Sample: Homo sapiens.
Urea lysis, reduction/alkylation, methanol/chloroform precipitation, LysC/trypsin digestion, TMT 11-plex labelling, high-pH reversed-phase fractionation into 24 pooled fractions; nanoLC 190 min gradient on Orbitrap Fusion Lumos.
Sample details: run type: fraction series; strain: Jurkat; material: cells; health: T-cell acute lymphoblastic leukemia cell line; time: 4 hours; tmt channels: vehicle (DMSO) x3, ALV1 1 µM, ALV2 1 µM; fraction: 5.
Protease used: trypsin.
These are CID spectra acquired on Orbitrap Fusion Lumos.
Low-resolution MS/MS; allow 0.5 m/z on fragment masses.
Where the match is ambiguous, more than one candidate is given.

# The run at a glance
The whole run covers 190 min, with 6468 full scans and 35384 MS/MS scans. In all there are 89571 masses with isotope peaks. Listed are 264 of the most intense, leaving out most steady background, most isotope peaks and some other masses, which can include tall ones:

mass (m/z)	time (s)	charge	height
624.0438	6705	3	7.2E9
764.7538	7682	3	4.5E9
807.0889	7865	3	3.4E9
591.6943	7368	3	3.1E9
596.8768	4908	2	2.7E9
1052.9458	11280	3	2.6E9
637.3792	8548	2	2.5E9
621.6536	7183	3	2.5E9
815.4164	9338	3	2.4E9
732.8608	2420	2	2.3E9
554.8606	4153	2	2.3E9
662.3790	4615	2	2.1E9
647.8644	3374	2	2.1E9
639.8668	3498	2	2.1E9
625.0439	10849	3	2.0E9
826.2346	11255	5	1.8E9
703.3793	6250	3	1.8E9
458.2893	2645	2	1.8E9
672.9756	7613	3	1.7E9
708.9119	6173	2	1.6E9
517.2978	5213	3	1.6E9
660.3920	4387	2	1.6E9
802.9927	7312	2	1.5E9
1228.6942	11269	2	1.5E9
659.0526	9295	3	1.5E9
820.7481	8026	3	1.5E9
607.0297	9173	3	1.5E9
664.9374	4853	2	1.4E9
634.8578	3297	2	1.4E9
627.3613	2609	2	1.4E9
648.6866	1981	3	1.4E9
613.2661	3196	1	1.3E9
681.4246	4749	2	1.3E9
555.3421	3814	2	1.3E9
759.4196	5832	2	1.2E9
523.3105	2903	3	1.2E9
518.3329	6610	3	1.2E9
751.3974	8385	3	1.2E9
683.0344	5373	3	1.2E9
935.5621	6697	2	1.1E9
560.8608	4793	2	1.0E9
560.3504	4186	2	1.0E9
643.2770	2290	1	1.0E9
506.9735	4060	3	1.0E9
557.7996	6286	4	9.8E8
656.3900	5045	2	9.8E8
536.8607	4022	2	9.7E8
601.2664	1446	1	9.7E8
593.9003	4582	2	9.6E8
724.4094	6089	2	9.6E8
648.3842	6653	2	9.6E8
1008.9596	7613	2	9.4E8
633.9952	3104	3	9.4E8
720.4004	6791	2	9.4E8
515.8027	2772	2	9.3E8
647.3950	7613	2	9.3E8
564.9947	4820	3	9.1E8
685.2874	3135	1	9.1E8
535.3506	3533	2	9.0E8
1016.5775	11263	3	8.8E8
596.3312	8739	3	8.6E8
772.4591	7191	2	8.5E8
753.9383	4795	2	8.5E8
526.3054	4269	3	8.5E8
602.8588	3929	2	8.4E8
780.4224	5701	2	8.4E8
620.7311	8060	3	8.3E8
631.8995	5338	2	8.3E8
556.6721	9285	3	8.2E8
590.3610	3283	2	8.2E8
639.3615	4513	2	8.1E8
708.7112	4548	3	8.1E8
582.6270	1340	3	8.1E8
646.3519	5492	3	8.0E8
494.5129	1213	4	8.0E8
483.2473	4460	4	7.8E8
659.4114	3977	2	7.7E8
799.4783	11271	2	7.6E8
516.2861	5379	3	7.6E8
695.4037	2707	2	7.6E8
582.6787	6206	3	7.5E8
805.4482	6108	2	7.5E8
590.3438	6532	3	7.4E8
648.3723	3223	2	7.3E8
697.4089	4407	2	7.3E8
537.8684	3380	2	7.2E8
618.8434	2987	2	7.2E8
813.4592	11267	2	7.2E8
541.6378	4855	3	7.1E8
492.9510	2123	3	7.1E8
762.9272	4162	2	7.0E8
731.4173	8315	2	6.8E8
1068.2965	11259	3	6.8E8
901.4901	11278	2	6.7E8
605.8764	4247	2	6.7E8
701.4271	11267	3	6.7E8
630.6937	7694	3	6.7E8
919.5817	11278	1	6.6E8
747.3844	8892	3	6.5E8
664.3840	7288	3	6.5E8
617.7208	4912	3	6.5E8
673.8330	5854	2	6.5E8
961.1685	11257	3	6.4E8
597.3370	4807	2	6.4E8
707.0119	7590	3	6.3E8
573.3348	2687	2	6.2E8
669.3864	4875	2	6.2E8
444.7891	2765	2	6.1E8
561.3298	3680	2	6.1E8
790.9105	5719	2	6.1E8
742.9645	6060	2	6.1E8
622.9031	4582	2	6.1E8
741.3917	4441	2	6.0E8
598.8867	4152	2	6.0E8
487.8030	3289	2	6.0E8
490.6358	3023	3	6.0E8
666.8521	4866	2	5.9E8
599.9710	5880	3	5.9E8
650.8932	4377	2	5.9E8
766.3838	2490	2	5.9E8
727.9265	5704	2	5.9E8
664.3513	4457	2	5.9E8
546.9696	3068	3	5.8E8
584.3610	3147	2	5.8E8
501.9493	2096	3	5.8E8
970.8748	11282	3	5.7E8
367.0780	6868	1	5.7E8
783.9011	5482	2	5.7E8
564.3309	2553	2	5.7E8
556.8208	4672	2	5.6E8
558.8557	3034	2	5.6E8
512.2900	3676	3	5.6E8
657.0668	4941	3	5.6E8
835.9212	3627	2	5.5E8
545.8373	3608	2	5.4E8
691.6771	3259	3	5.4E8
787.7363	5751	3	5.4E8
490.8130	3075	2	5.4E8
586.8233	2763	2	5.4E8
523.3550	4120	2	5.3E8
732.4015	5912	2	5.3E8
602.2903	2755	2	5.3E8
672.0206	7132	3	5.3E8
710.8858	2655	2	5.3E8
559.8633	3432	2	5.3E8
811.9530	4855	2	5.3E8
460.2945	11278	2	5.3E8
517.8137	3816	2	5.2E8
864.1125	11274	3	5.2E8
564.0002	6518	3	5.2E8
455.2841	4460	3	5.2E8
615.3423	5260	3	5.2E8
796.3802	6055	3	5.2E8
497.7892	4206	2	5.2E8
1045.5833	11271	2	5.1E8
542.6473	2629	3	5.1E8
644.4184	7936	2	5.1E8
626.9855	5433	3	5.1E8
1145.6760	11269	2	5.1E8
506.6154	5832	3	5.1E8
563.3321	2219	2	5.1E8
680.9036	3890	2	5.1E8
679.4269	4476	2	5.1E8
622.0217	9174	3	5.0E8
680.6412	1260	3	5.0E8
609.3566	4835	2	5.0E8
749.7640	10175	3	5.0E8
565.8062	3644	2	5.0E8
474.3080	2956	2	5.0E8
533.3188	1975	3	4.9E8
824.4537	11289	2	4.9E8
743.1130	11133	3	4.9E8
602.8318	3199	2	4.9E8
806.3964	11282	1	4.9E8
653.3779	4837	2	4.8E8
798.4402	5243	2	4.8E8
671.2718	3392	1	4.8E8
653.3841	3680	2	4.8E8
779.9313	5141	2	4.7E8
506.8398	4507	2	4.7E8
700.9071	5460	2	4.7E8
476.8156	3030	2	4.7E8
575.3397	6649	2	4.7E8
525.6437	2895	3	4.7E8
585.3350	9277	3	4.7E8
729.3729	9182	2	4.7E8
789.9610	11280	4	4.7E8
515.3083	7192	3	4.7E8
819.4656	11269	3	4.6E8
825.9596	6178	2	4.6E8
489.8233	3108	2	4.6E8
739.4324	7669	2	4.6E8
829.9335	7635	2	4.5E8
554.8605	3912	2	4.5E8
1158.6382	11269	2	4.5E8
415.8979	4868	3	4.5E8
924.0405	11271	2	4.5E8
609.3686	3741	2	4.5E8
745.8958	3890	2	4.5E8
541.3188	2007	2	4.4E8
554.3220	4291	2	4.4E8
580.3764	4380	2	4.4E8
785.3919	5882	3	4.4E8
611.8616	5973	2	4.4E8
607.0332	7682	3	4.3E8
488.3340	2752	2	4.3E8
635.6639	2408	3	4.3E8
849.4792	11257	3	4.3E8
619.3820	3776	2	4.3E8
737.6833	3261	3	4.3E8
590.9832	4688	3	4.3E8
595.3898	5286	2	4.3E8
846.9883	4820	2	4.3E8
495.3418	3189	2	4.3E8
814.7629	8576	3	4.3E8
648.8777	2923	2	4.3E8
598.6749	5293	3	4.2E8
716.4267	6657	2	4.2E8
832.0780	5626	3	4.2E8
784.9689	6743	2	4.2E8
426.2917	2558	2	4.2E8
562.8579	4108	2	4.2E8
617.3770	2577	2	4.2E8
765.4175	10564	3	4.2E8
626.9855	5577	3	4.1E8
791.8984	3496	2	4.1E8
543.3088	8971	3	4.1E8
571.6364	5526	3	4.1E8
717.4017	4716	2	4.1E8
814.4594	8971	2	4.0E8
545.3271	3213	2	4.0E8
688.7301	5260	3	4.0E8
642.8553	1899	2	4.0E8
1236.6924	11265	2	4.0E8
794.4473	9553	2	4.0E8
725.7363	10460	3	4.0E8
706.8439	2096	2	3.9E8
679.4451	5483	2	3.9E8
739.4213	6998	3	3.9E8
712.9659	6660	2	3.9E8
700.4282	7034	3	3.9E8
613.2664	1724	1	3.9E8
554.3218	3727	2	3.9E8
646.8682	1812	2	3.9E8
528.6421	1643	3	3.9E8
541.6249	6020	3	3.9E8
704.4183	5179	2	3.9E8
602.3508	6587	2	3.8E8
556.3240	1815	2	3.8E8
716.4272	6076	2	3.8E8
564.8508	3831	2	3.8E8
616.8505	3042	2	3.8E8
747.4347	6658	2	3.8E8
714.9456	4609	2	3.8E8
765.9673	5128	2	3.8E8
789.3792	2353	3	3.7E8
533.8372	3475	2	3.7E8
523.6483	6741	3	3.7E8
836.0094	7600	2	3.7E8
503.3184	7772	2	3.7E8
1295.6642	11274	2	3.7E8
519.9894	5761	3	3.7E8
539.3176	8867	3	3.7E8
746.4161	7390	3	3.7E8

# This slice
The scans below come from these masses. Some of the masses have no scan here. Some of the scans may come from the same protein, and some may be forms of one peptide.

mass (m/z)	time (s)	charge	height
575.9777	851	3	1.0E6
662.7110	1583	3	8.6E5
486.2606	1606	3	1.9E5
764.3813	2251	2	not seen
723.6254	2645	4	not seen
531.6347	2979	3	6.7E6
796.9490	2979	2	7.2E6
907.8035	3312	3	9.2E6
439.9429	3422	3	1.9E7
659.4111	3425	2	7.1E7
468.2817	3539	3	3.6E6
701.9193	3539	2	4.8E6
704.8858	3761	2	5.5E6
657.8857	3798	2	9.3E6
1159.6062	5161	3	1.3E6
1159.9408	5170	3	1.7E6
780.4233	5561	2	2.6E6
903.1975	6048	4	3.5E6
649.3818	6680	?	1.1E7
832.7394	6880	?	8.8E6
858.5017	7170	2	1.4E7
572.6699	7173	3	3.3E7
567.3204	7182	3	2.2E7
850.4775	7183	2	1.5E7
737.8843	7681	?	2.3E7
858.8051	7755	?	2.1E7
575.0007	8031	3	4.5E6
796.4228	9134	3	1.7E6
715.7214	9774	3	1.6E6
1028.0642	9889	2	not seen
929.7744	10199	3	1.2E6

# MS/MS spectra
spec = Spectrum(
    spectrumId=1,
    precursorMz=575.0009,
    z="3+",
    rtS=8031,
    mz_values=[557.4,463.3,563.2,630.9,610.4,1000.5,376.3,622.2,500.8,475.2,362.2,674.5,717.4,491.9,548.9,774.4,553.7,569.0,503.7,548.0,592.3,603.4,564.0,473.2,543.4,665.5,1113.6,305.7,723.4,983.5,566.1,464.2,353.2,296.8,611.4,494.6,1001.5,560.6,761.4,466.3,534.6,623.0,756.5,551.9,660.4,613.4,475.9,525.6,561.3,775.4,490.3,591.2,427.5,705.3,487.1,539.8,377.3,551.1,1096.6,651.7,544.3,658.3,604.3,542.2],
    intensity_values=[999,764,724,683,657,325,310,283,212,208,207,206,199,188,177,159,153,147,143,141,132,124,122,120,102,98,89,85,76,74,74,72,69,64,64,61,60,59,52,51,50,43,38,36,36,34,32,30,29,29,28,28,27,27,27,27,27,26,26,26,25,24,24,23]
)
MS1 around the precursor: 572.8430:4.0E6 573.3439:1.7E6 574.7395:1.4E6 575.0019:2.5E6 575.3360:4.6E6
Suggested sequence: [TMT6plex]-FLINGPEIM[Oxidation]SK[TMT6plex]
Posterior probability: 0.99
Fragment ions: [(305.7, "y3^2"), (362.2, "y4^2"), (376.3, "y1"), (463.3, "y2"), (464.2, "y2 isotope"), (475.2, "y6^2"), (490.3, "b2"), (491.9, "b7-18^2"), (500.8, "b7^2"), (503.7, "y7^2"), (557.4, "b8^2"), (569.0, "prec-18^3"), (592.3, "y3-18"), (603.4, "b3"), (604.3, "b3 isotope"), (610.4, "y3"), (611.4, "y3 isotope"), (630.9, "b9^2"), (665.5, "b10-18^2 or y10-17^2"), (674.5, "b10^2"), (717.4, "b4"), (723.4, "y4"), (756.5, "b5-18"), (774.4, "b5"), (775.4, "b5 isotope"), (983.5, "b7-17"), (1000.5, "b7"), (1001.5, "b7 isotope"), (1113.6, "b8")]

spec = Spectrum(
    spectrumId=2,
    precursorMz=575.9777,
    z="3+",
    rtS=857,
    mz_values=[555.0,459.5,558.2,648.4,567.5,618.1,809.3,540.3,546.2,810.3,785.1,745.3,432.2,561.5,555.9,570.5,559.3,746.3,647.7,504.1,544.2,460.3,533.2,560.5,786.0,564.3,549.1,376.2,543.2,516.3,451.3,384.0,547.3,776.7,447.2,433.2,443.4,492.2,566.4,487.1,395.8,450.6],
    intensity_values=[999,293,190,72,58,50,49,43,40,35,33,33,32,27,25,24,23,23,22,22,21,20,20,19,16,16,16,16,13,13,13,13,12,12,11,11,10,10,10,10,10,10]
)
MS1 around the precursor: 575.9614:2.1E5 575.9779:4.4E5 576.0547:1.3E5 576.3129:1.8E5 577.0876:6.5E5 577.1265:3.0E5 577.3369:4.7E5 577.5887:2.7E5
Suggested sequence: unidentified

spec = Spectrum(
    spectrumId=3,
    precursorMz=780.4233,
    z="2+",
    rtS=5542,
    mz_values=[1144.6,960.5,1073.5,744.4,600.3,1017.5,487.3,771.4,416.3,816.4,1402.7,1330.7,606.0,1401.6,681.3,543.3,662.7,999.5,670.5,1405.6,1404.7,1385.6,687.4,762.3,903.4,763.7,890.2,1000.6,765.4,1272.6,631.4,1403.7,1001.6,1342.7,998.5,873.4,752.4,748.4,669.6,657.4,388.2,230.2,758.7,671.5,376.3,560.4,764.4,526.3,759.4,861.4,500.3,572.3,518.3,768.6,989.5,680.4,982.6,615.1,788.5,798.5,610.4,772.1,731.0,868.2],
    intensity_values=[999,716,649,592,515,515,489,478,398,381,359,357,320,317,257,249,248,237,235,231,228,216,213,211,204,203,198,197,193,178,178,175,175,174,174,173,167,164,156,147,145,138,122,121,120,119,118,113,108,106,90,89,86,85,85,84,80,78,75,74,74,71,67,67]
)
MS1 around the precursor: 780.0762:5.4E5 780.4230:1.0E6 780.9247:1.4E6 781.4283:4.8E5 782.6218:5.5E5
Suggested sequence: [TMT6plex]-WALSQ[Deamidated]SNPSALR
Posterior probability: 0.99
Fragment ions: [(388.2, "a1"), (416.3, "b1"), (487.3, "b2"), (526.3, "y5-17"), (543.3, "y5"), (572.3, "a3"), (600.3, "b3"), (657.4, "y6"), (687.4, "b4"), (744.4, "y7"), (771.4, "prec-18^2"), (772.1, "prec-17^2"), (788.5, "a5"), (798.5, "b5-18"), (816.4, "b5"), (873.4, "y8"), (903.4, "b6"), (960.5, "y9"), (989.5, "a7"), (999.5, "b7-18"), (1017.5, "b7"), (1073.5, "y10"), (1144.6, "y11"), (1272.6, "b10"), (1385.6, "b11")]

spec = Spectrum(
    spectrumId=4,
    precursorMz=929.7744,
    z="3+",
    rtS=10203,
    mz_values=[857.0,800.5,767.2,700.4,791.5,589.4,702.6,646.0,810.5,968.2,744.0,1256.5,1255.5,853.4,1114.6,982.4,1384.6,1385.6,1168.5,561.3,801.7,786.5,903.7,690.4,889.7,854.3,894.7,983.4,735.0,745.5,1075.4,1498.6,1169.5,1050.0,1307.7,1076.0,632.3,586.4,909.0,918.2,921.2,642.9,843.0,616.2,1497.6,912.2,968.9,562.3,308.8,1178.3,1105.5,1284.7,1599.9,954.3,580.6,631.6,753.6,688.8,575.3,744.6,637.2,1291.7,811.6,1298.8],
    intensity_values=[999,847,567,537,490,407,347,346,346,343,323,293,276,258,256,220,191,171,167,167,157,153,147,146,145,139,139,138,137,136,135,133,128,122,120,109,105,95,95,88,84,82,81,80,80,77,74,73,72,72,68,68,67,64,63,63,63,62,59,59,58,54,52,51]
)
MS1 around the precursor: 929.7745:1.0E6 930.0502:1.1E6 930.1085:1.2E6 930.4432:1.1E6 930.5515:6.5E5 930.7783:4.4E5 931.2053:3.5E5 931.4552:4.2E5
Suggested sequence: [TMT6plex]-RDDSWSSNLLESWEYEGSLER
Posterior probability: 0.99
Fragment ions: [(308.8, "b3^2"), (561.3, "y5"), (562.3, "y5 isotope"), (589.4, "b8^2"), (616.2, "b3"), (646.0, "b9^2"), (690.4, "y6"), (702.6, "b10^2"), (767.2, "b11^2"), (810.5, "b12^2"), (853.4, "y7"), (854.3, "y7 isotope"), (903.7, "b13^2"), (968.2, "b14^2"), (982.4, "y8"), (983.4, "y8 isotope"), (1168.5, "y9"), (1169.5, "y9 isotope"), (1255.5, "y10"), (1384.6, "y11"), (1385.6, "y11 isotope"), (1497.6, "y12")]

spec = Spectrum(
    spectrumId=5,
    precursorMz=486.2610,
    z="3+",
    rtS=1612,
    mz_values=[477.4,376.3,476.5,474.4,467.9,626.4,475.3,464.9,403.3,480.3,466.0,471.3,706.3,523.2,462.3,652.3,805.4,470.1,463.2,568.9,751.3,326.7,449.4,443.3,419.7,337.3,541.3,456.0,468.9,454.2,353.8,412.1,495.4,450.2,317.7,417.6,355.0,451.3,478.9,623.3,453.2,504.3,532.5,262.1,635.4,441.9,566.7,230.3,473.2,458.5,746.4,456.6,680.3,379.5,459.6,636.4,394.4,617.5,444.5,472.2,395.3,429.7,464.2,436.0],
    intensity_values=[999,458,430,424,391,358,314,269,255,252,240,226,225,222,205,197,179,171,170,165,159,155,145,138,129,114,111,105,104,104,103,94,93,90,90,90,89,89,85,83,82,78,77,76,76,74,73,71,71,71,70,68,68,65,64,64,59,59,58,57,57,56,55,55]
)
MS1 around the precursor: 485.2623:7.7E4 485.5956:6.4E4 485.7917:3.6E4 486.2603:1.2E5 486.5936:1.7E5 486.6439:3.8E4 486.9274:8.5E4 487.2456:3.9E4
Suggested sequence: RSDLYAVEM[Oxidation]K[TMT6plex]
Posterior probability: 0.99
Fragment ions: [(262.1, "y2^2"), (326.7, "y3^2"), (353.8, "b6^2"), (376.3, "y1"), (403.3, "b7^2"), (454.2, "b4-18"), (467.9, "b8^2"), (480.3, "prec-18^3"), (523.2, "y2"), (652.3, "y3"), (706.3, "b6"), (751.3, "y4"), (805.4, "b7")]

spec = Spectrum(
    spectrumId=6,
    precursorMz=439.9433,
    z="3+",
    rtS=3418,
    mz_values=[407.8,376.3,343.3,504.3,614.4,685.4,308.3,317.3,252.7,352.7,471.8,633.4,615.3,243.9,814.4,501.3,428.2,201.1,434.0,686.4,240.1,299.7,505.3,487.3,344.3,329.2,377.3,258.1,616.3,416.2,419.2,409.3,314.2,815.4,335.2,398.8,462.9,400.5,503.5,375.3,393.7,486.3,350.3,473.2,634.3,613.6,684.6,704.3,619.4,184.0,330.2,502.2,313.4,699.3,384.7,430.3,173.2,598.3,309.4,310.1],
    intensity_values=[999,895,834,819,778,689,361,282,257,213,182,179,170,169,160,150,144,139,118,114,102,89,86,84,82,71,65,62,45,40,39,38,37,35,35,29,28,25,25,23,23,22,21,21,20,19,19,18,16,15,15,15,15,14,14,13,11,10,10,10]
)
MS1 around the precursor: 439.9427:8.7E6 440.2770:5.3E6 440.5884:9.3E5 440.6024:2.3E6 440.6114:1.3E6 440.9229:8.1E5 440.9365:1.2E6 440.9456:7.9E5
Suggested sequence: [TMT6plex]-SLALAEQK[TMT6plex]
Posterior probability: 0.99
Fragment ions: [(252.7, "y2^2"), (317.3, "b1 or y3^2"), (343.3, "b5^2"), (352.7, "y4^2"), (376.3, "y1"), (377.3, "y1 isotope"), (398.8, "b6-18^2"), (407.8, "b6^2"), (409.3, "y5^2"), (434.0, "prec-18^3"), (462.9, "b7-18^2"), (471.8, "b7^2"), (486.3, "y2-18"), (487.3, "y2-17"), (501.3, "b3 or y7^2"), (504.3, "y2"), (505.3, "y2 isotope"), (614.4, "b4"), (633.4, "y3"), (634.3, "y3 isotope"), (685.4, "b5"), (686.4, "b5 isotope"), (814.4, "b6"), (815.4, "b6 isotope")]

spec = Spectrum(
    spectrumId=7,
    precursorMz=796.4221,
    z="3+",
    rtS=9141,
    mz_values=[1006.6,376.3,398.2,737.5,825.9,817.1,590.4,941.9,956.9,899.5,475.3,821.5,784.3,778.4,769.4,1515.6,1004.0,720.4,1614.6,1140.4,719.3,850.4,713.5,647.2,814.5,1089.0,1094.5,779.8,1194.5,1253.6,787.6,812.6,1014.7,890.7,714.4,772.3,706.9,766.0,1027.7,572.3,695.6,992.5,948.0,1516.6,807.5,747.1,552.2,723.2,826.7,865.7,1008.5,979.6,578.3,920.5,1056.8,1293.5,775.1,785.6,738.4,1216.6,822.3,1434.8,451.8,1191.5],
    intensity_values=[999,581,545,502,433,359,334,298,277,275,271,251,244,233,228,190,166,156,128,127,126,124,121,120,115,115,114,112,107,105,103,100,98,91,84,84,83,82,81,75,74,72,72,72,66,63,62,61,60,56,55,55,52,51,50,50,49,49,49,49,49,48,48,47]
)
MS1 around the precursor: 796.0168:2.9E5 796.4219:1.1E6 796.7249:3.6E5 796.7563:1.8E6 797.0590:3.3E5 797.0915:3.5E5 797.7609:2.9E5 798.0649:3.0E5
Suggested sequence: [TMT6plex]-PAPGPASGGSGEVDELFDVK[TMT6plex]
Posterior probability: 0.99
Fragment ions: [(376.3, "y1"), (398.2, "b2"), (475.3, "y2"), (552.2, "b4"), (572.3, "y3-18"), (590.4, "y3"), (647.2, "b13^2"), (720.4, "b6"), (737.5, "y4"), (738.4, "y4 isotope"), (769.4, "b15^2"), (807.5, "b7"), (817.1, "b16-18^2"), (825.9, "b16^2"), (850.4, "y5"), (890.7, "b17-18^2"), (899.5, "b17^2"), (948.0, "b18-18^2"), (956.9, "b18^2"), (979.6, "y6"), (1006.6, "b19^2"), (1008.5, "b10"), (1094.5, "y7"), (1194.5, "b12"), (1293.5, "b13")]

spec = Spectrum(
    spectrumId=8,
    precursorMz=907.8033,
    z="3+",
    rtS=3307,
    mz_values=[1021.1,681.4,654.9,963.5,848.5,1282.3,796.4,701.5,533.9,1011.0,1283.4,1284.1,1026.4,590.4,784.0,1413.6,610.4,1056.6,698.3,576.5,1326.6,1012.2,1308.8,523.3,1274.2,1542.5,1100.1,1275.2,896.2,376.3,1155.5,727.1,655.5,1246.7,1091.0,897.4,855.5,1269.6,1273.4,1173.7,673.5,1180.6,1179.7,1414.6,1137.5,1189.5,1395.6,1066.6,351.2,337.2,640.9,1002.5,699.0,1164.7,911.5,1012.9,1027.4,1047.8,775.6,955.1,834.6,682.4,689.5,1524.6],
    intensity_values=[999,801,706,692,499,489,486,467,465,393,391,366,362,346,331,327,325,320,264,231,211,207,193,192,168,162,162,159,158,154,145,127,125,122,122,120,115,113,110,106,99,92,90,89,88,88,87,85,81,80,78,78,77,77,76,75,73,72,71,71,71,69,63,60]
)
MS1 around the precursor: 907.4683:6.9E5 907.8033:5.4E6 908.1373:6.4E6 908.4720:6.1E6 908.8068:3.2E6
Suggested sequence: [TMT6plex]-NK[TMT6plex]PGPNIESGNEDDDASFK[TMT6plex]
Posterior probability: 0.99
Fragment ions: [(351.2, "b2^2"), (376.3, "y1"), (523.3, "y2"), (533.9, "b6^2"), (590.4, "b7^2"), (610.4, "y3"), (654.9, "b8^2"), (673.5, "a2"), (681.4, "y4"), (682.4, "y4 isotope"), (689.5, "b9-18^2"), (698.3, "b9^2 or y11-18^2"), (701.5, "b2"), (727.1, "b10^2"), (784.0, "b11^2"), (796.4, "y5"), (848.5, "b12^2"), (855.5, "b4"), (911.5, "y6"), (963.5, "b14^2"), (1011.0, "y17^2"), (1021.1, "b15^2"), (1026.4, "y7"), (1027.4, "y7 isotope"), (1056.6, "b16^2"), (1066.6, "b6"), (1091.0, "b17-18^2"), (1100.1, "b17^2"), (1137.5, "y8-18"), (1155.5, "y8"), (1164.7, "b18-18^2"), (1173.7, "b18^2"), (1179.7, "b7"), (1180.6, "y18-18^2"), (1189.5, "y18^2"), (1269.6, "y9"), (1308.8, "b8"), (1326.6, "y10"), (1395.6, "y11-18 or b9"), (1413.6, "y11"), (1414.6, "y11 isotope"), (1524.6, "y12-18"), (1542.5, "y12")]

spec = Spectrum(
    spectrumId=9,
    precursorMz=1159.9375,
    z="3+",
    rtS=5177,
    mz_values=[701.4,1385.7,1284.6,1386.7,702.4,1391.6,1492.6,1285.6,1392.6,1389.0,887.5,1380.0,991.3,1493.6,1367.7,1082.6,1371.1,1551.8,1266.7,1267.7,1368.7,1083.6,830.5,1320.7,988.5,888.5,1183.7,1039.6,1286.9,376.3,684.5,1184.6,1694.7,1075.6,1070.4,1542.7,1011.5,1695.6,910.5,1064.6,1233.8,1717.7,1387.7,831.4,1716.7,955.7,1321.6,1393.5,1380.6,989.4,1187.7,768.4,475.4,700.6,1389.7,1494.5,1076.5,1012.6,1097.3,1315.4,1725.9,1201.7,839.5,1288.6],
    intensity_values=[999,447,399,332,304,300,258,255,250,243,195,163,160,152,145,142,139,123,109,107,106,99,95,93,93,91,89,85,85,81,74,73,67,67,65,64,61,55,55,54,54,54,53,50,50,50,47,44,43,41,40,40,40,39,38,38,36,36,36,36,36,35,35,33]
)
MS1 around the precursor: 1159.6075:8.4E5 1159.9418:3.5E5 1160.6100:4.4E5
Suggested sequence: [TMT6plex]-EPAAAVAATATTTPATATTASASASSTGEPEVK[TMT6plex] with an M+1 precursor
Posterior probability: 0.99
Fragment ions: [(376.3, "y1"), (475.4, "y2"), (684.5, "y4-17"), (701.4, "y4"), (702.4, "y4 isotope"), (768.4, "b6"), (830.5, "y5"), (831.4, "y5 isotope"), (839.5, "b7"), (887.5, "y6"), (888.5, "y6 isotope"), (910.5, "b8"), (955.7, "b19-18^2"), (988.5, "y7"), (989.4, "y7 isotope"), (1011.5, "b9"), (1012.6, "b9 isotope"), (1064.6, "b10-18"), (1075.6, "y8"), (1076.5, "y8 isotope"), (1082.6, "b10"), (1083.6, "b10 isotope"), (1097.3, "y21^2"), (1183.7, "b11"), (1184.6, "b11 isotope"), (1201.7, "b25^2"), (1266.7, "b12-18"), (1267.7, "b12-18 isotope"), (1284.6, "b12"), (1285.6, "b12 isotope"), (1315.4, "b28-18^2"), (1320.7, "y11"), (1321.6, "y11 isotope"), (1367.7, "b13-18"), (1368.7, "b13-18 isotope"), (1385.7, "b13"), (1386.7, "b13 isotope"), (1389.0, "b29^2"), (1391.6, "y12"), (1392.6, "y12 isotope"), (1492.6, "b31-18^2"), (1551.8, "b32^2"), (1725.9, "b17")]

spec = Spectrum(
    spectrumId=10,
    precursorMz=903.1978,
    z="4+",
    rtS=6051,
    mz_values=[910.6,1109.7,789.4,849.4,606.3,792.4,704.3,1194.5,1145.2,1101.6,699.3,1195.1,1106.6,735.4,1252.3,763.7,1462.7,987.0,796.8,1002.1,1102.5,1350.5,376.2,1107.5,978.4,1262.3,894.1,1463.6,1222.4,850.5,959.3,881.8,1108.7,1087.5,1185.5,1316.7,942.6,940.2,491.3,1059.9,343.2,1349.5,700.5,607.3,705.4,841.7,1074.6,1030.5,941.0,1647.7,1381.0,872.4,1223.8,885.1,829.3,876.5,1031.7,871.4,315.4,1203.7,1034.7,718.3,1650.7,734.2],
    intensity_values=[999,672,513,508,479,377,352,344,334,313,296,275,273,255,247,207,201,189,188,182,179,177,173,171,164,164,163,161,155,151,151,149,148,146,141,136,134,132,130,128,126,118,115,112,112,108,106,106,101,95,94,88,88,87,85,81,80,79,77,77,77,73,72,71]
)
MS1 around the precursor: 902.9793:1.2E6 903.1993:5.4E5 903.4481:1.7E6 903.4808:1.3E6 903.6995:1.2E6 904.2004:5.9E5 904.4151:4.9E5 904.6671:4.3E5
Suggested sequence: [TMT6plex]-QAEC[Carbamidomethyl]APGSGPMFK[TMT6plex]PTTVAVDEEGGEDDK[TMT6plex]
Posterior probability: 0.99
Fragment ions: [(376.2, "y1"), (491.3, "y2"), (606.3, "y3"), (607.3, "y3 isotope"), (718.3, "b4"), (735.4, "y4"), (789.4, "b5"), (792.4, "y5"), (796.8, "y13^2"), (849.4, "y6"), (850.5, "y6 isotope"), (910.6, "b13^2"), (978.4, "y7"), (1030.5, "b8"), (1059.9, "b16^2"), (1074.6, "y16^2"), (1087.5, "b9"), (1107.5, "y8"), (1108.7, "y8 isotope"), (1109.7, "b17^2"), (1145.2, "b18^2"), (1194.5, "b19^2"), (1222.4, "y9"), (1252.3, "b20^2"), (1262.3, "y19^2"), (1316.7, "b21^2"), (1462.7, "b12"), (1463.6, "b12 isotope")]

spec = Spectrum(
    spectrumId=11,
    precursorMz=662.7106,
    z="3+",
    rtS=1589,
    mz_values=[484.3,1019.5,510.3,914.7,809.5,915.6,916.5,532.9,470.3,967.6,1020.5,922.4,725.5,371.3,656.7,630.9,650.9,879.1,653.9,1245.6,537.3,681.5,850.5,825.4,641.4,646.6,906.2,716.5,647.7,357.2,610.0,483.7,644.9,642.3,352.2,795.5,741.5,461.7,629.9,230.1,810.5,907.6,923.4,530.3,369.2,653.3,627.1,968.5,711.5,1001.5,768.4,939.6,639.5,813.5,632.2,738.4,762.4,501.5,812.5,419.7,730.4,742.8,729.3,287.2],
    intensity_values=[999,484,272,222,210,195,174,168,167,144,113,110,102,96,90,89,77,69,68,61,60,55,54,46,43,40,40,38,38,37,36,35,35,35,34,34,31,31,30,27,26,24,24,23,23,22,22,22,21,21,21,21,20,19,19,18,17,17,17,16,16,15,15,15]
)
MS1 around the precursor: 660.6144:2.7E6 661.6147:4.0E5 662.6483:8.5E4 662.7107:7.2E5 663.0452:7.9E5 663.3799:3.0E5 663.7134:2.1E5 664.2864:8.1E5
Suggested sequence: [TMT6plex]-GPK[TMT6plex]PEPPGSGSPAPPR
Posterior probability: 0.99
Fragment ions: [(287.2, "b1"), (352.2, "y3-17"), (369.2, "y3"), (371.3, "b3^2"), (461.7, "y10^2"), (484.3, "b5^2"), (510.3, "y11^2"), (532.9, "b6^2"), (537.3, "y5"), (610.0, "b8^2"), (653.3, "b9^2"), (656.7, "prec-18^3"), (681.5, "y7"), (716.5, "b11-18^2"), (725.5, "b11^2"), (741.5, "b3"), (768.4, "y8"), (809.5, "b13^2"), (825.4, "y9"), (850.5, "y15^2"), (922.4, "y10"), (923.4, "y10 isotope"), (939.6, "a5"), (967.6, "b5"), (968.5, "b5 isotope"), (1001.5, "y11-18"), (1019.5, "y11"), (1020.5, "y11 isotope"), (1245.6, "y13")]

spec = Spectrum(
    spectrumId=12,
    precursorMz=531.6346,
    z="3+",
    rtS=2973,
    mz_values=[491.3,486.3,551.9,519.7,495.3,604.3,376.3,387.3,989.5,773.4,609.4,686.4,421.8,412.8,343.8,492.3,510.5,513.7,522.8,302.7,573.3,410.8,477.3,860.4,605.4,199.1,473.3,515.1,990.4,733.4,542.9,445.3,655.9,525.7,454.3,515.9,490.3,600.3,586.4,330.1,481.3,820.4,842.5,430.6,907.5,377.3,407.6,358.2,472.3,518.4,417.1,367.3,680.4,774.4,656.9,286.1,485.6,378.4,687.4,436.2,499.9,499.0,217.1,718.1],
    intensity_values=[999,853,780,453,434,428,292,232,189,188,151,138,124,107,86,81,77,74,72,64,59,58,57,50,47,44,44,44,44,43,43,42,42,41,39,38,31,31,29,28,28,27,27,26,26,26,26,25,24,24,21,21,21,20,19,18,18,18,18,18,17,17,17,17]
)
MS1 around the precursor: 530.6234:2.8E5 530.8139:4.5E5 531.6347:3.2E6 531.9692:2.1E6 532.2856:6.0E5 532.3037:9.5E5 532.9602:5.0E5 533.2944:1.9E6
Suggested sequence: [TMT6plex]-SQQLSSELDK[TMT6plex]
Posterior probability: 0.99
Fragment ions: [(302.7, "y3^2"), (343.8, "b4^2"), (376.3, "y1"), (377.3, "y1 isotope"), (387.3, "b5^2"), (410.8, "y5^2"), (421.8, "b6-18^2"), (445.3, "b2"), (454.3, "y6^2"), (473.3, "y2-18"), (486.3, "b7-18^2"), (491.3, "y2"), (492.3, "y2 isotope"), (495.3, "b7^2"), (551.9, "b8^2"), (573.3, "b3"), (586.4, "y3-18"), (600.3, "b9-18^2"), (604.3, "y3"), (605.4, "y3 isotope"), (609.4, "b9^2"), (686.4, "b4"), (687.4, "b4 isotope"), (733.4, "y4"), (773.4, "b5"), (774.4, "b5 isotope"), (820.4, "y5"), (842.5, "b6-18"), (860.4, "b6"), (907.5, "y6"), (989.5, "b7"), (990.4, "b7 isotope")]

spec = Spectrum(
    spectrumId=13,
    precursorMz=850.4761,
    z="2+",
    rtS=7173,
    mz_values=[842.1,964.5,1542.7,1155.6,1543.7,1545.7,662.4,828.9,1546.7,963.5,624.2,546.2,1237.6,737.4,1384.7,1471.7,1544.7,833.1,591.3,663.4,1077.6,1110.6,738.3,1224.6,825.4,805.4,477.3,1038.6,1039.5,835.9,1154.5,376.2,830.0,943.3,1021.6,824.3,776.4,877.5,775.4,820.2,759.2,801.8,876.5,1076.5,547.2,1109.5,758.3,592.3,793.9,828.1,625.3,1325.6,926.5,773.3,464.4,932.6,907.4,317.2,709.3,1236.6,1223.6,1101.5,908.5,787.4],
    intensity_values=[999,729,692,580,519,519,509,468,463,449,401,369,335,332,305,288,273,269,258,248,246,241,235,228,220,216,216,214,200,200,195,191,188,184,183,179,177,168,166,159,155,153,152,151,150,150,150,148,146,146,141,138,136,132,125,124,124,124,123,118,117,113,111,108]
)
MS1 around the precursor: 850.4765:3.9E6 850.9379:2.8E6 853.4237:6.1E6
Suggested sequence: [TMT6plex]-SFC[Carbamidomethyl]ISTLANTK[TMT6plex]
Posterior probability: 0.99
Fragment ions: [(317.2, "b1"), (376.2, "y1"), (477.3, "y2"), (591.3, "y3"), (624.2, "b3"), (625.3, "b3 isotope"), (662.4, "y4"), (663.4, "y4 isotope"), (709.3, "a4"), (737.4, "b4"), (775.4, "y5"), (824.3, "b5"), (876.5, "y6"), (907.4, "b6-18"), (963.5, "y7"), (1038.6, "b7"), (1076.5, "y8"), (1109.5, "b8"), (1223.6, "b9"), (1236.6, "y9")]

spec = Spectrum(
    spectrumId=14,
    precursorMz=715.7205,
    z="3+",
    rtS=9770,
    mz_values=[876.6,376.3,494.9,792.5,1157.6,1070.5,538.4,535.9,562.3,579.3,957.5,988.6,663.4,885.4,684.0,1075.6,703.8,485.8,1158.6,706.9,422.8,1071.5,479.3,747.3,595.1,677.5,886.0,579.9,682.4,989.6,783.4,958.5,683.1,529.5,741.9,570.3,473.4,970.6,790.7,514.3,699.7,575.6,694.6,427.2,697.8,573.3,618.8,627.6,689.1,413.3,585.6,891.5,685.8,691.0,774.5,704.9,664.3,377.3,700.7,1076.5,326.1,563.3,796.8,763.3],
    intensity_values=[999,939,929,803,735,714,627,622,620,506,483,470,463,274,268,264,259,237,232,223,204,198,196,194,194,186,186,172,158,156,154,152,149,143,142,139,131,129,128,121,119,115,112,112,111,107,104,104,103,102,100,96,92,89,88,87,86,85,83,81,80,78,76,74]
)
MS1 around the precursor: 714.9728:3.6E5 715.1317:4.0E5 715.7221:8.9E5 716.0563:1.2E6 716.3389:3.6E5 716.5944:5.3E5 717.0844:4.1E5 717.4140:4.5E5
Suggested sequence: [TMT6plex]-GSEEDPLLSPVETWK[TMT6plex]
Posterior probability: 0.99
Fragment ions: [(376.3, "y1"), (377.3, "y1 isotope"), (479.3, "b7^2"), (494.9, "y6^2"), (535.9, "b8^2"), (538.4, "y7^2"), (562.3, "y2"), (563.3, "y2 isotope"), (570.3, "b9-18^2"), (579.3, "b9^2"), (595.1, "y8^2"), (618.8, "b10-18^2"), (663.4, "y3"), (664.3, "y3 isotope"), (677.5, "b11^2"), (741.9, "b12^2"), (747.3, "b5"), (783.4, "b13-18^2"), (792.5, "y4 or b13^2"), (876.6, "b14-18^2"), (885.4, "b14^2"), (891.5, "y5"), (957.5, "b7"), (958.5, "b7 isotope"), (988.6, "y6"), (989.6, "y6 isotope"), (1070.5, "b8"), (1071.5, "b8 isotope"), (1075.6, "y7"), (1076.5, "y7 isotope"), (1157.6, "b9"), (1158.6, "b9 isotope")]

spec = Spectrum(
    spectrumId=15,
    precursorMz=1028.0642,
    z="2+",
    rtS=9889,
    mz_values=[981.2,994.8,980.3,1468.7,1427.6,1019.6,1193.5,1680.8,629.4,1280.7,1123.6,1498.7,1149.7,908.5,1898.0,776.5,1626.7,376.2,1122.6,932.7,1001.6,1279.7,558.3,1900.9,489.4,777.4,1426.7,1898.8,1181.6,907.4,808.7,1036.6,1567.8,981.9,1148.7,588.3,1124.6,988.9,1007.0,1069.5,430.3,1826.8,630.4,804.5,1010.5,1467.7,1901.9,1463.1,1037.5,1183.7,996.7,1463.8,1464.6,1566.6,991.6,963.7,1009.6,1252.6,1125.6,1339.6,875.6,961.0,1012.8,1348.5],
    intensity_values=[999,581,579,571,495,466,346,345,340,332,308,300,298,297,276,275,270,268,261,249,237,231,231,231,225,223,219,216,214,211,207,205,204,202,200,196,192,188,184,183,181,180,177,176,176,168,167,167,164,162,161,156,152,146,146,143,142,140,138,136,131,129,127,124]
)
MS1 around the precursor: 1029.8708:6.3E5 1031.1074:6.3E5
Suggested sequence: [TMT6plex]-TVQAFMEGSASEVLK[TMT6plex]
Posterior probability: 0.98
Fragment ions: [(376.2, "y1"), (430.3, "b2"), (489.4, "y2"), (558.3, "b3"), (588.3, "y3"), (629.4, "b4"), (630.4, "b4 isotope"), (776.5, "b5"), (804.5, "y5"), (875.6, "y6"), (907.4, "b6"), (1001.6, "y8-18"), (1019.6, "y8"), (1036.6, "b7"), (1037.5, "b7 isotope"), (1148.7, "y9"), (1279.7, "y10"), (1426.7, "y11"), (1467.7, "b12")]

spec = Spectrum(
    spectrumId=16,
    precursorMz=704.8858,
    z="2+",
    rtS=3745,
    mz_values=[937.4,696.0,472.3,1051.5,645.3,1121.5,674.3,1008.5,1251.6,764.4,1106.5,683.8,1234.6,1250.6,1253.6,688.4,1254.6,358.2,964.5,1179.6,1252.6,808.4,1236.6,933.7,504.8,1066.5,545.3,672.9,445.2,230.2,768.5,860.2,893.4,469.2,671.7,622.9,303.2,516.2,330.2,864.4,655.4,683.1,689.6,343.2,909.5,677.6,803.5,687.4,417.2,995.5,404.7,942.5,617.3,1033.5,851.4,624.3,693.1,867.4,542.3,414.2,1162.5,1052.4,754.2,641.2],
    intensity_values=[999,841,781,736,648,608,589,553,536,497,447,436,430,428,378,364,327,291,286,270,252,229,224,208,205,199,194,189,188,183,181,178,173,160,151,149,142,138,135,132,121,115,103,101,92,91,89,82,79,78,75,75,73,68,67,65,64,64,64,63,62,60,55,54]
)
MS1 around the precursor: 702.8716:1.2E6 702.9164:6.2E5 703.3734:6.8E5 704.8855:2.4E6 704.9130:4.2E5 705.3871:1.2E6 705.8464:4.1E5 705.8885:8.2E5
Suggested sequence: [TMT6plex]-QSAEYEALIR
Posterior probability: 0.99
Fragment ions: [(330.2, "a1"), (358.2, "b1"), (417.2, "a2"), (445.2, "b2"), (472.3, "y4"), (516.2, "b3"), (617.3, "a4"), (645.3, "b4"), (696.0, "prec-18^2"), (764.4, "y6"), (808.4, "b5"), (893.4, "y7"), (909.5, "a6"), (937.4, "b6"), (964.5, "y8"), (1008.5, "b7"), (1033.5, "y9-18"), (1051.5, "y9"), (1052.4, "y9 isotope"), (1121.5, "b8"), (1234.6, "b9")]

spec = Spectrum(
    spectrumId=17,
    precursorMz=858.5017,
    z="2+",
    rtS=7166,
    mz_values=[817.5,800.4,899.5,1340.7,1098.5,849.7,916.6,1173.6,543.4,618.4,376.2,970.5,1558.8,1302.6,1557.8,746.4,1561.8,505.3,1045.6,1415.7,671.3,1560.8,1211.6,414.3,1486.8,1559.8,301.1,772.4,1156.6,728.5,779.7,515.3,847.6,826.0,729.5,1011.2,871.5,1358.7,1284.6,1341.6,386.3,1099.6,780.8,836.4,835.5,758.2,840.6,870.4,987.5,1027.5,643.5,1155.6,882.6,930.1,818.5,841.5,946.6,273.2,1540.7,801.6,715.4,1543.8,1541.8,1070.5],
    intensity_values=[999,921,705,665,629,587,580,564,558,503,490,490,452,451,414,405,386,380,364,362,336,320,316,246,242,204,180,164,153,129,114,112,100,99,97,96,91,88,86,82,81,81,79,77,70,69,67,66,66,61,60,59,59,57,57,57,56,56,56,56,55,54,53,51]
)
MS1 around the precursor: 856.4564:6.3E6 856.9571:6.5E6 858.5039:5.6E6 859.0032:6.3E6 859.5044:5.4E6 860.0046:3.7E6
Suggested sequence: [TMT6plex]-ALEQEVAQLEK[TMT6plex]
Posterior probability: 0.99
Fragment ions: [(273.2, "a1"), (301.1, "b1"), (376.2, "y1"), (386.3, "a2"), (414.3, "b2"), (505.3, "y2"), (515.3, "a3"), (543.4, "b3"), (618.4, "y3"), (643.5, "a4"), (671.3, "b4"), (728.5, "y4-18"), (746.4, "y4"), (772.4, "a5"), (800.4, "b5"), (801.6, "b5 isotope"), (817.5, "y5"), (818.5, "y5 isotope"), (849.7, "prec-18^2"), (871.5, "a6"), (899.5, "b6"), (916.6, "y6"), (970.5, "b7"), (1027.5, "y7-18"), (1045.6, "y7"), (1070.5, "a8"), (1098.5, "b8"), (1099.6, "b8 isotope"), (1155.6, "y8-18"), (1156.6, "y8-17"), (1173.6, "y8"), (1211.6, "b9"), (1284.6, "y9-18"), (1302.6, "y9"), (1340.7, "b10"), (1341.6, "b10 isotope"), (1415.7, "y10")]

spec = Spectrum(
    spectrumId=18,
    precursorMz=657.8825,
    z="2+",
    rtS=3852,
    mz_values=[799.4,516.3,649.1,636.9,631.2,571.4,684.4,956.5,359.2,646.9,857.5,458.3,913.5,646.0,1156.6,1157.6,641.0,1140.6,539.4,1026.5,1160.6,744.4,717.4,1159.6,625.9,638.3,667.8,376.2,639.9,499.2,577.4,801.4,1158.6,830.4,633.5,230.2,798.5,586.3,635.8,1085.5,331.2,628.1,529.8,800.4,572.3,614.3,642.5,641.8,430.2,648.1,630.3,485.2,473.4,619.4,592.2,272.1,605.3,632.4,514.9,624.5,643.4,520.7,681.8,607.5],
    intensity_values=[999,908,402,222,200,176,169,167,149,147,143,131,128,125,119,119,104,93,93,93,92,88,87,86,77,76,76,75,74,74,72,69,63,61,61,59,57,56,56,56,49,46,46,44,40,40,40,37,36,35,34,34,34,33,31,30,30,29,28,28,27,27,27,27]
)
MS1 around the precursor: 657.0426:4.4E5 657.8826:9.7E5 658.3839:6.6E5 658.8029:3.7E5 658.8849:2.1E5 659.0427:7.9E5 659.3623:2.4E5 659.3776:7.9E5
Suggested sequence: [TMT6plex]-EVLIN[Deamidated]NINR
Posterior probability: 0.99
Fragment ions: [(272.1, "y2-17"), (331.2, "a1"), (359.2, "b1"), (430.2, "a2"), (458.3, "b2"), (499.2, "y4-17"), (516.3, "y4"), (571.4, "b3"), (572.3, "b3 isotope"), (614.3, "y5-17"), (631.2, "y5"), (632.4, "y5 isotope"), (649.1, "prec-18^2"), (684.4, "b4"), (744.4, "y6"), (799.4, "b5"), (800.4, "b5 isotope"), (857.5, "y7"), (913.5, "b6"), (956.5, "y8"), (1026.5, "b7"), (1140.6, "b8")]

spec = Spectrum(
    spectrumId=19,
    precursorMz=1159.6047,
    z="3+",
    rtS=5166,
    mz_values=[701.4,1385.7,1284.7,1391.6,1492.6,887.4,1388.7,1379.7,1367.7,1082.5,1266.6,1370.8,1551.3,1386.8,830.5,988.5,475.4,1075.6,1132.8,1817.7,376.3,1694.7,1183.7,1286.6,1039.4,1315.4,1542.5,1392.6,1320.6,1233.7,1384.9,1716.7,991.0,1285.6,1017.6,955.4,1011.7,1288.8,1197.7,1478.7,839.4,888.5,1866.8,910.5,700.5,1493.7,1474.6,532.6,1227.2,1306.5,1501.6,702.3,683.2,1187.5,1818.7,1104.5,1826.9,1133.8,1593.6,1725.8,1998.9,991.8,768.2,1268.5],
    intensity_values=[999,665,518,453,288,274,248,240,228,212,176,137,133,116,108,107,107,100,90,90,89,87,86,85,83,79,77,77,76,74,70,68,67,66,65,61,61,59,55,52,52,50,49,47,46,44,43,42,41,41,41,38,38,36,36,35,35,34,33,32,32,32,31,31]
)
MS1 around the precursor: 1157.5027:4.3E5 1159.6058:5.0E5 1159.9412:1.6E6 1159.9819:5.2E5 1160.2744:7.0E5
Suggested sequence: [TMT6plex]-EPAAAVAATATTTPATATTASASASSTGEPEVK[TMT6plex]
Posterior probability: 0.99
Fragment ions: [(376.3, "y1"), (475.4, "y2"), (701.4, "y4"), (702.3, "y4 isotope"), (830.5, "y5"), (839.4, "b7"), (887.4, "y6"), (888.5, "y6 isotope"), (910.5, "b8"), (955.4, "b19-18^2"), (988.5, "y7"), (991.0, "b20-18^2"), (1075.6, "y8"), (1082.5, "b10"), (1183.7, "b11"), (1266.6, "b12-18"), (1284.7, "b12"), (1285.6, "b12 isotope"), (1286.6, "b27-18^2"), (1315.4, "b28-18^2"), (1320.6, "y11"), (1367.7, "b13-18"), (1379.7, "b29-18^2"), (1385.7, "b13"), (1386.8, "b13 isotope"), (1388.7, "b29^2"), (1391.6, "y12"), (1392.6, "y12 isotope"), (1478.7, "y13"), (1492.6, "b31-18^2"), (1501.6, "b31^2"), (1725.8, "b17"), (1826.9, "b18"), (1998.9, "b20")]

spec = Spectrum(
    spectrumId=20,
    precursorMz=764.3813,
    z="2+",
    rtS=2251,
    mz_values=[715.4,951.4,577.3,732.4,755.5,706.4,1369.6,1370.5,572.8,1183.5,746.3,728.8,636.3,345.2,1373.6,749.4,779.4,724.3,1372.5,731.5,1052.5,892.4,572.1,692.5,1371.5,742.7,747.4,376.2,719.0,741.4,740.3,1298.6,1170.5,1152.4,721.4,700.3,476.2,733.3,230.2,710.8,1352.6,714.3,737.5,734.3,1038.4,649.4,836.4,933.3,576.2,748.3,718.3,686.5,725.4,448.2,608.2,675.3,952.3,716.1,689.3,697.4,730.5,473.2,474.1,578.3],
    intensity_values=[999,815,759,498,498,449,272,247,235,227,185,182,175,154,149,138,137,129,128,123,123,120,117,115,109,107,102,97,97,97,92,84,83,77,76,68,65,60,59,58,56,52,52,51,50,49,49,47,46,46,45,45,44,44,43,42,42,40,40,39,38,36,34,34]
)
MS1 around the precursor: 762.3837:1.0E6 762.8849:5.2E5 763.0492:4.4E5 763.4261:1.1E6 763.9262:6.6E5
Suggested sequence: [TMT6plex]-DMC[Carbamidomethyl]LSDSNK[TMT6plex]
Posterior probability: 0.99
Fragment ions: [(345.2, "b1"), (376.2, "y1"), (448.2, "a2"), (473.2, "y2-17"), (476.2, "b2"), (577.3, "y3"), (578.3, "y3 isotope"), (608.2, "a3"), (636.3, "b3"), (675.3, "y4-17"), (692.5, "y4"), (721.4, "a4"), (749.4, "b4"), (755.5, "prec-18^2"), (779.4, "y5"), (836.4, "b5"), (892.4, "y6"), (933.3, "b6-18"), (951.4, "b6"), (952.3, "b6 isotope"), (1038.4, "b7"), (1052.5, "y7"), (1152.4, "b8"), (1183.5, "y8")]

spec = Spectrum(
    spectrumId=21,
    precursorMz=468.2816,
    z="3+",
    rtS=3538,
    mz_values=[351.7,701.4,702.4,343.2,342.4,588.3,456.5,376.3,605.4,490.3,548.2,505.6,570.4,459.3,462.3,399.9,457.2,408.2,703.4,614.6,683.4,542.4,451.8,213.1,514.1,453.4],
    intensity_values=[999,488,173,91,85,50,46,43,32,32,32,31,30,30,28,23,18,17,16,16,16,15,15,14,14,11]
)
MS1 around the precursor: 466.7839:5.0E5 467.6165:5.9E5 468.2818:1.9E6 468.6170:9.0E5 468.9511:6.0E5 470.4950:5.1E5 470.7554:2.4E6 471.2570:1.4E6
Suggested sequence: [TMT6plex]-LASSLPDNK[TMT6plex]
Posterior probability: 0.99
Fragment ions: [(342.4, "b5-18^2"), (343.2, "b1"), (351.7, "y4^2 or b5^2"), (376.3, "y1"), (462.3, "prec-18^3"), (490.3, "y2"), (570.4, "b4-18"), (605.4, "y3"), (701.4, "b5")]

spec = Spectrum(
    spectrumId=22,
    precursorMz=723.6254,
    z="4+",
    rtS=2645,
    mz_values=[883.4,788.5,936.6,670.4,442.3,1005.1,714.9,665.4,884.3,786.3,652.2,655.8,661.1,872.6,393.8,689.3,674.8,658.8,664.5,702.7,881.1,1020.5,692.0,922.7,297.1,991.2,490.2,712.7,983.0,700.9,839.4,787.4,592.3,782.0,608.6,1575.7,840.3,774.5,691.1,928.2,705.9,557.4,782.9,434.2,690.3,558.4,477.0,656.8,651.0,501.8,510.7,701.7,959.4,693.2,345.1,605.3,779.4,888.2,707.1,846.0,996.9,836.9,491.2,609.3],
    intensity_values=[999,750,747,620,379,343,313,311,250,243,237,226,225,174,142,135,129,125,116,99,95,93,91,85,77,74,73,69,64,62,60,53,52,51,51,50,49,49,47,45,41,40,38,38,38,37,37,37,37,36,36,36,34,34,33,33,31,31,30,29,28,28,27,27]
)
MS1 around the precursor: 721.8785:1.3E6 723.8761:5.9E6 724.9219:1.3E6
Suggested sequence: [TMT6plex]-RPGQVTGTSSEVFPAQHPPPSGIC[Carbamidomethyl]R
Posterior probability: 0.99
Fragment ions: [(345.1, "y6^2"), (393.8, "y7^2"), (442.3, "y8^2"), (510.7, "y9^2"), (557.4, "b9^2"), (592.3, "y5"), (658.8, "y12^2"), (664.5, "b17-18^3"), (665.4, "b11^2"), (670.4, "b17^3"), (689.3, "y6"), (690.3, "y6 isotope"), (702.7, "b18^3"), (705.9, "b12-18^2"), (714.9, "b12^2"), (782.0, "y14^2"), (786.3, "y7"), (787.4, "y7 isotope"), (788.5, "b13^2"), (836.9, "b14^2"), (872.6, "b15^2"), (881.1, "y16-18^2"), (883.4, "y8"), (884.3, "y8 isotope"), (936.6, "b16^2"), (1005.1, "b17^2"), (1020.5, "y9"), (1575.7, "b13")]

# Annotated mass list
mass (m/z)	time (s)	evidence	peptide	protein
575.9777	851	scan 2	not assigned	-
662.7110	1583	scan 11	[TMT6plex]-GPK[TMT6plex]PEPPGSGSPAPPR	GPATCH8
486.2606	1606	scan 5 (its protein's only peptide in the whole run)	RSDLYAVEM[Oxidation]K[TMT6plex]	NIT2 (rests on one peptide)
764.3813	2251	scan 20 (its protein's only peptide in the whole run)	[TMT6plex]-DMC[Carbamidomethyl]LSDSNK[TMT6plex]	SV2A (rests on one peptide)
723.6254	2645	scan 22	[TMT6plex]-RPGQVTGTSSEVFPAQHPPPSGIC[Carbamidomethyl]R	a variant or close relative of TRAF3IP3
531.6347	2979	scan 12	[TMT6plex]-SQQLSSELDK[TMT6plex]	CCDC88C
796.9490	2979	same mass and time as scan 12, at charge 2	[TMT6plex]-SQQLSSELDK[TMT6plex]	CCDC88C
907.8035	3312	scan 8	[TMT6plex]-NK[TMT6plex]PGPNIESGNEDDDASFK[TMT6plex]	EIF5B
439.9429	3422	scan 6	[TMT6plex]-SLALAEQK[TMT6plex]	TRAF3IP3
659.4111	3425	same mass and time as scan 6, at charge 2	[TMT6plex]-SLALAEQK[TMT6plex]	TRAF3IP3
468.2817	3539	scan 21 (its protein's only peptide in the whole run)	[TMT6plex]-LASSLPDNK[TMT6plex]	CEP350 (rests on one peptide)
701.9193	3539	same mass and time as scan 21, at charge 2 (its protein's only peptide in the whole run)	[TMT6plex]-LASSLPDNK[TMT6plex]	CEP350 (rests on one peptide)
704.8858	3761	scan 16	[TMT6plex]-QSAEYEALIR	CCDC88C
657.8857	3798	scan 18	[TMT6plex]-EVLIN[Deamidated]NINR	EIF2S1
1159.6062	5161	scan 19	[TMT6plex]-EPAAAVAATATTTPATATTASASASSTGEPEVK[TMT6plex]	FOXK1
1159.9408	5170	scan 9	[TMT6plex]-EPAAAVAATATTTPATATTASASASSTGEPEVK[TMT6plex] with an M+1 precursor	FOXK1
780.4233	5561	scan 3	[TMT6plex]-WALSQ[Deamidated]SNPSALR	VCP
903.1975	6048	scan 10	[TMT6plex]-QAEC[Carbamidomethyl]APGSGPMFK[TMT6plex]PTTVAVDEEGGEDDK[TMT6plex]	GPATCH8
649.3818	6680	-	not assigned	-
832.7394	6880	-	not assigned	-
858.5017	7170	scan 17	[TMT6plex]-ALEQEVAQLEK[TMT6plex]	CCDC88C
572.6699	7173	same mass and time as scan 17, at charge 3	[TMT6plex]-ALEQEVAQLEK[TMT6plex]	CCDC88C
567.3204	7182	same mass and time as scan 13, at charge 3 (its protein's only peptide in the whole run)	[TMT6plex]-SFC[Carbamidomethyl]ISTLANTK[TMT6plex]	CDCA2 (rests on one peptide)
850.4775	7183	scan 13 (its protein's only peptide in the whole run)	[TMT6plex]-SFC[Carbamidomethyl]ISTLANTK[TMT6plex]	CDCA2 (rests on one peptide)
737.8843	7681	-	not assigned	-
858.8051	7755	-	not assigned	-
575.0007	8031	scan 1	[TMT6plex]-FLINGPEIM[Oxidation]SK[TMT6plex]	VCP
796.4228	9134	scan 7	[TMT6plex]-PAPGPASGGSGEVDELFDVK[TMT6plex]	COPE
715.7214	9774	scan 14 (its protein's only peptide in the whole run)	[TMT6plex]-GSEEDPLLSPVETWK[TMT6plex]	ARHGAP5 (rests on one peptide)
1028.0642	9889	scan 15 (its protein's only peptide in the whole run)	[TMT6plex]-TVQAFMEGSASEVLK[TMT6plex]	SPATS2 (rests on one peptide)
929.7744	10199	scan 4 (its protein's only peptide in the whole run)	[TMT6plex]-RDDSWSSNLLESWEYEGSLER	ZNF184 (rests on one peptide)

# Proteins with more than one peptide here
- Scans 1 and 3: 2 peptides of Transitional endoplasmic reticulum ATPase (VCP, P55072). These scans cover residues 267-277 and 454-465 of its 806 residues.
- Scans 6 and 22: 2 peptides of TRAF3-interacting JNK-activating modulator (TRAF3IP3, Q9Y228) or of its close relatives.
- Scans 10 and 11: 2 peptides of G patch domain-containing protein 8 (GPATCH8, Q9UKJ3). These scans cover residues 205-232 and 730-745 of its 1502 residues.
- Scans 12, 16 and 17: 3 peptides of Protein Daple (CCDC88C, Q9P219). These scans cover residues 822-832, 921-930 and 1181-1190 of its 2028 residues.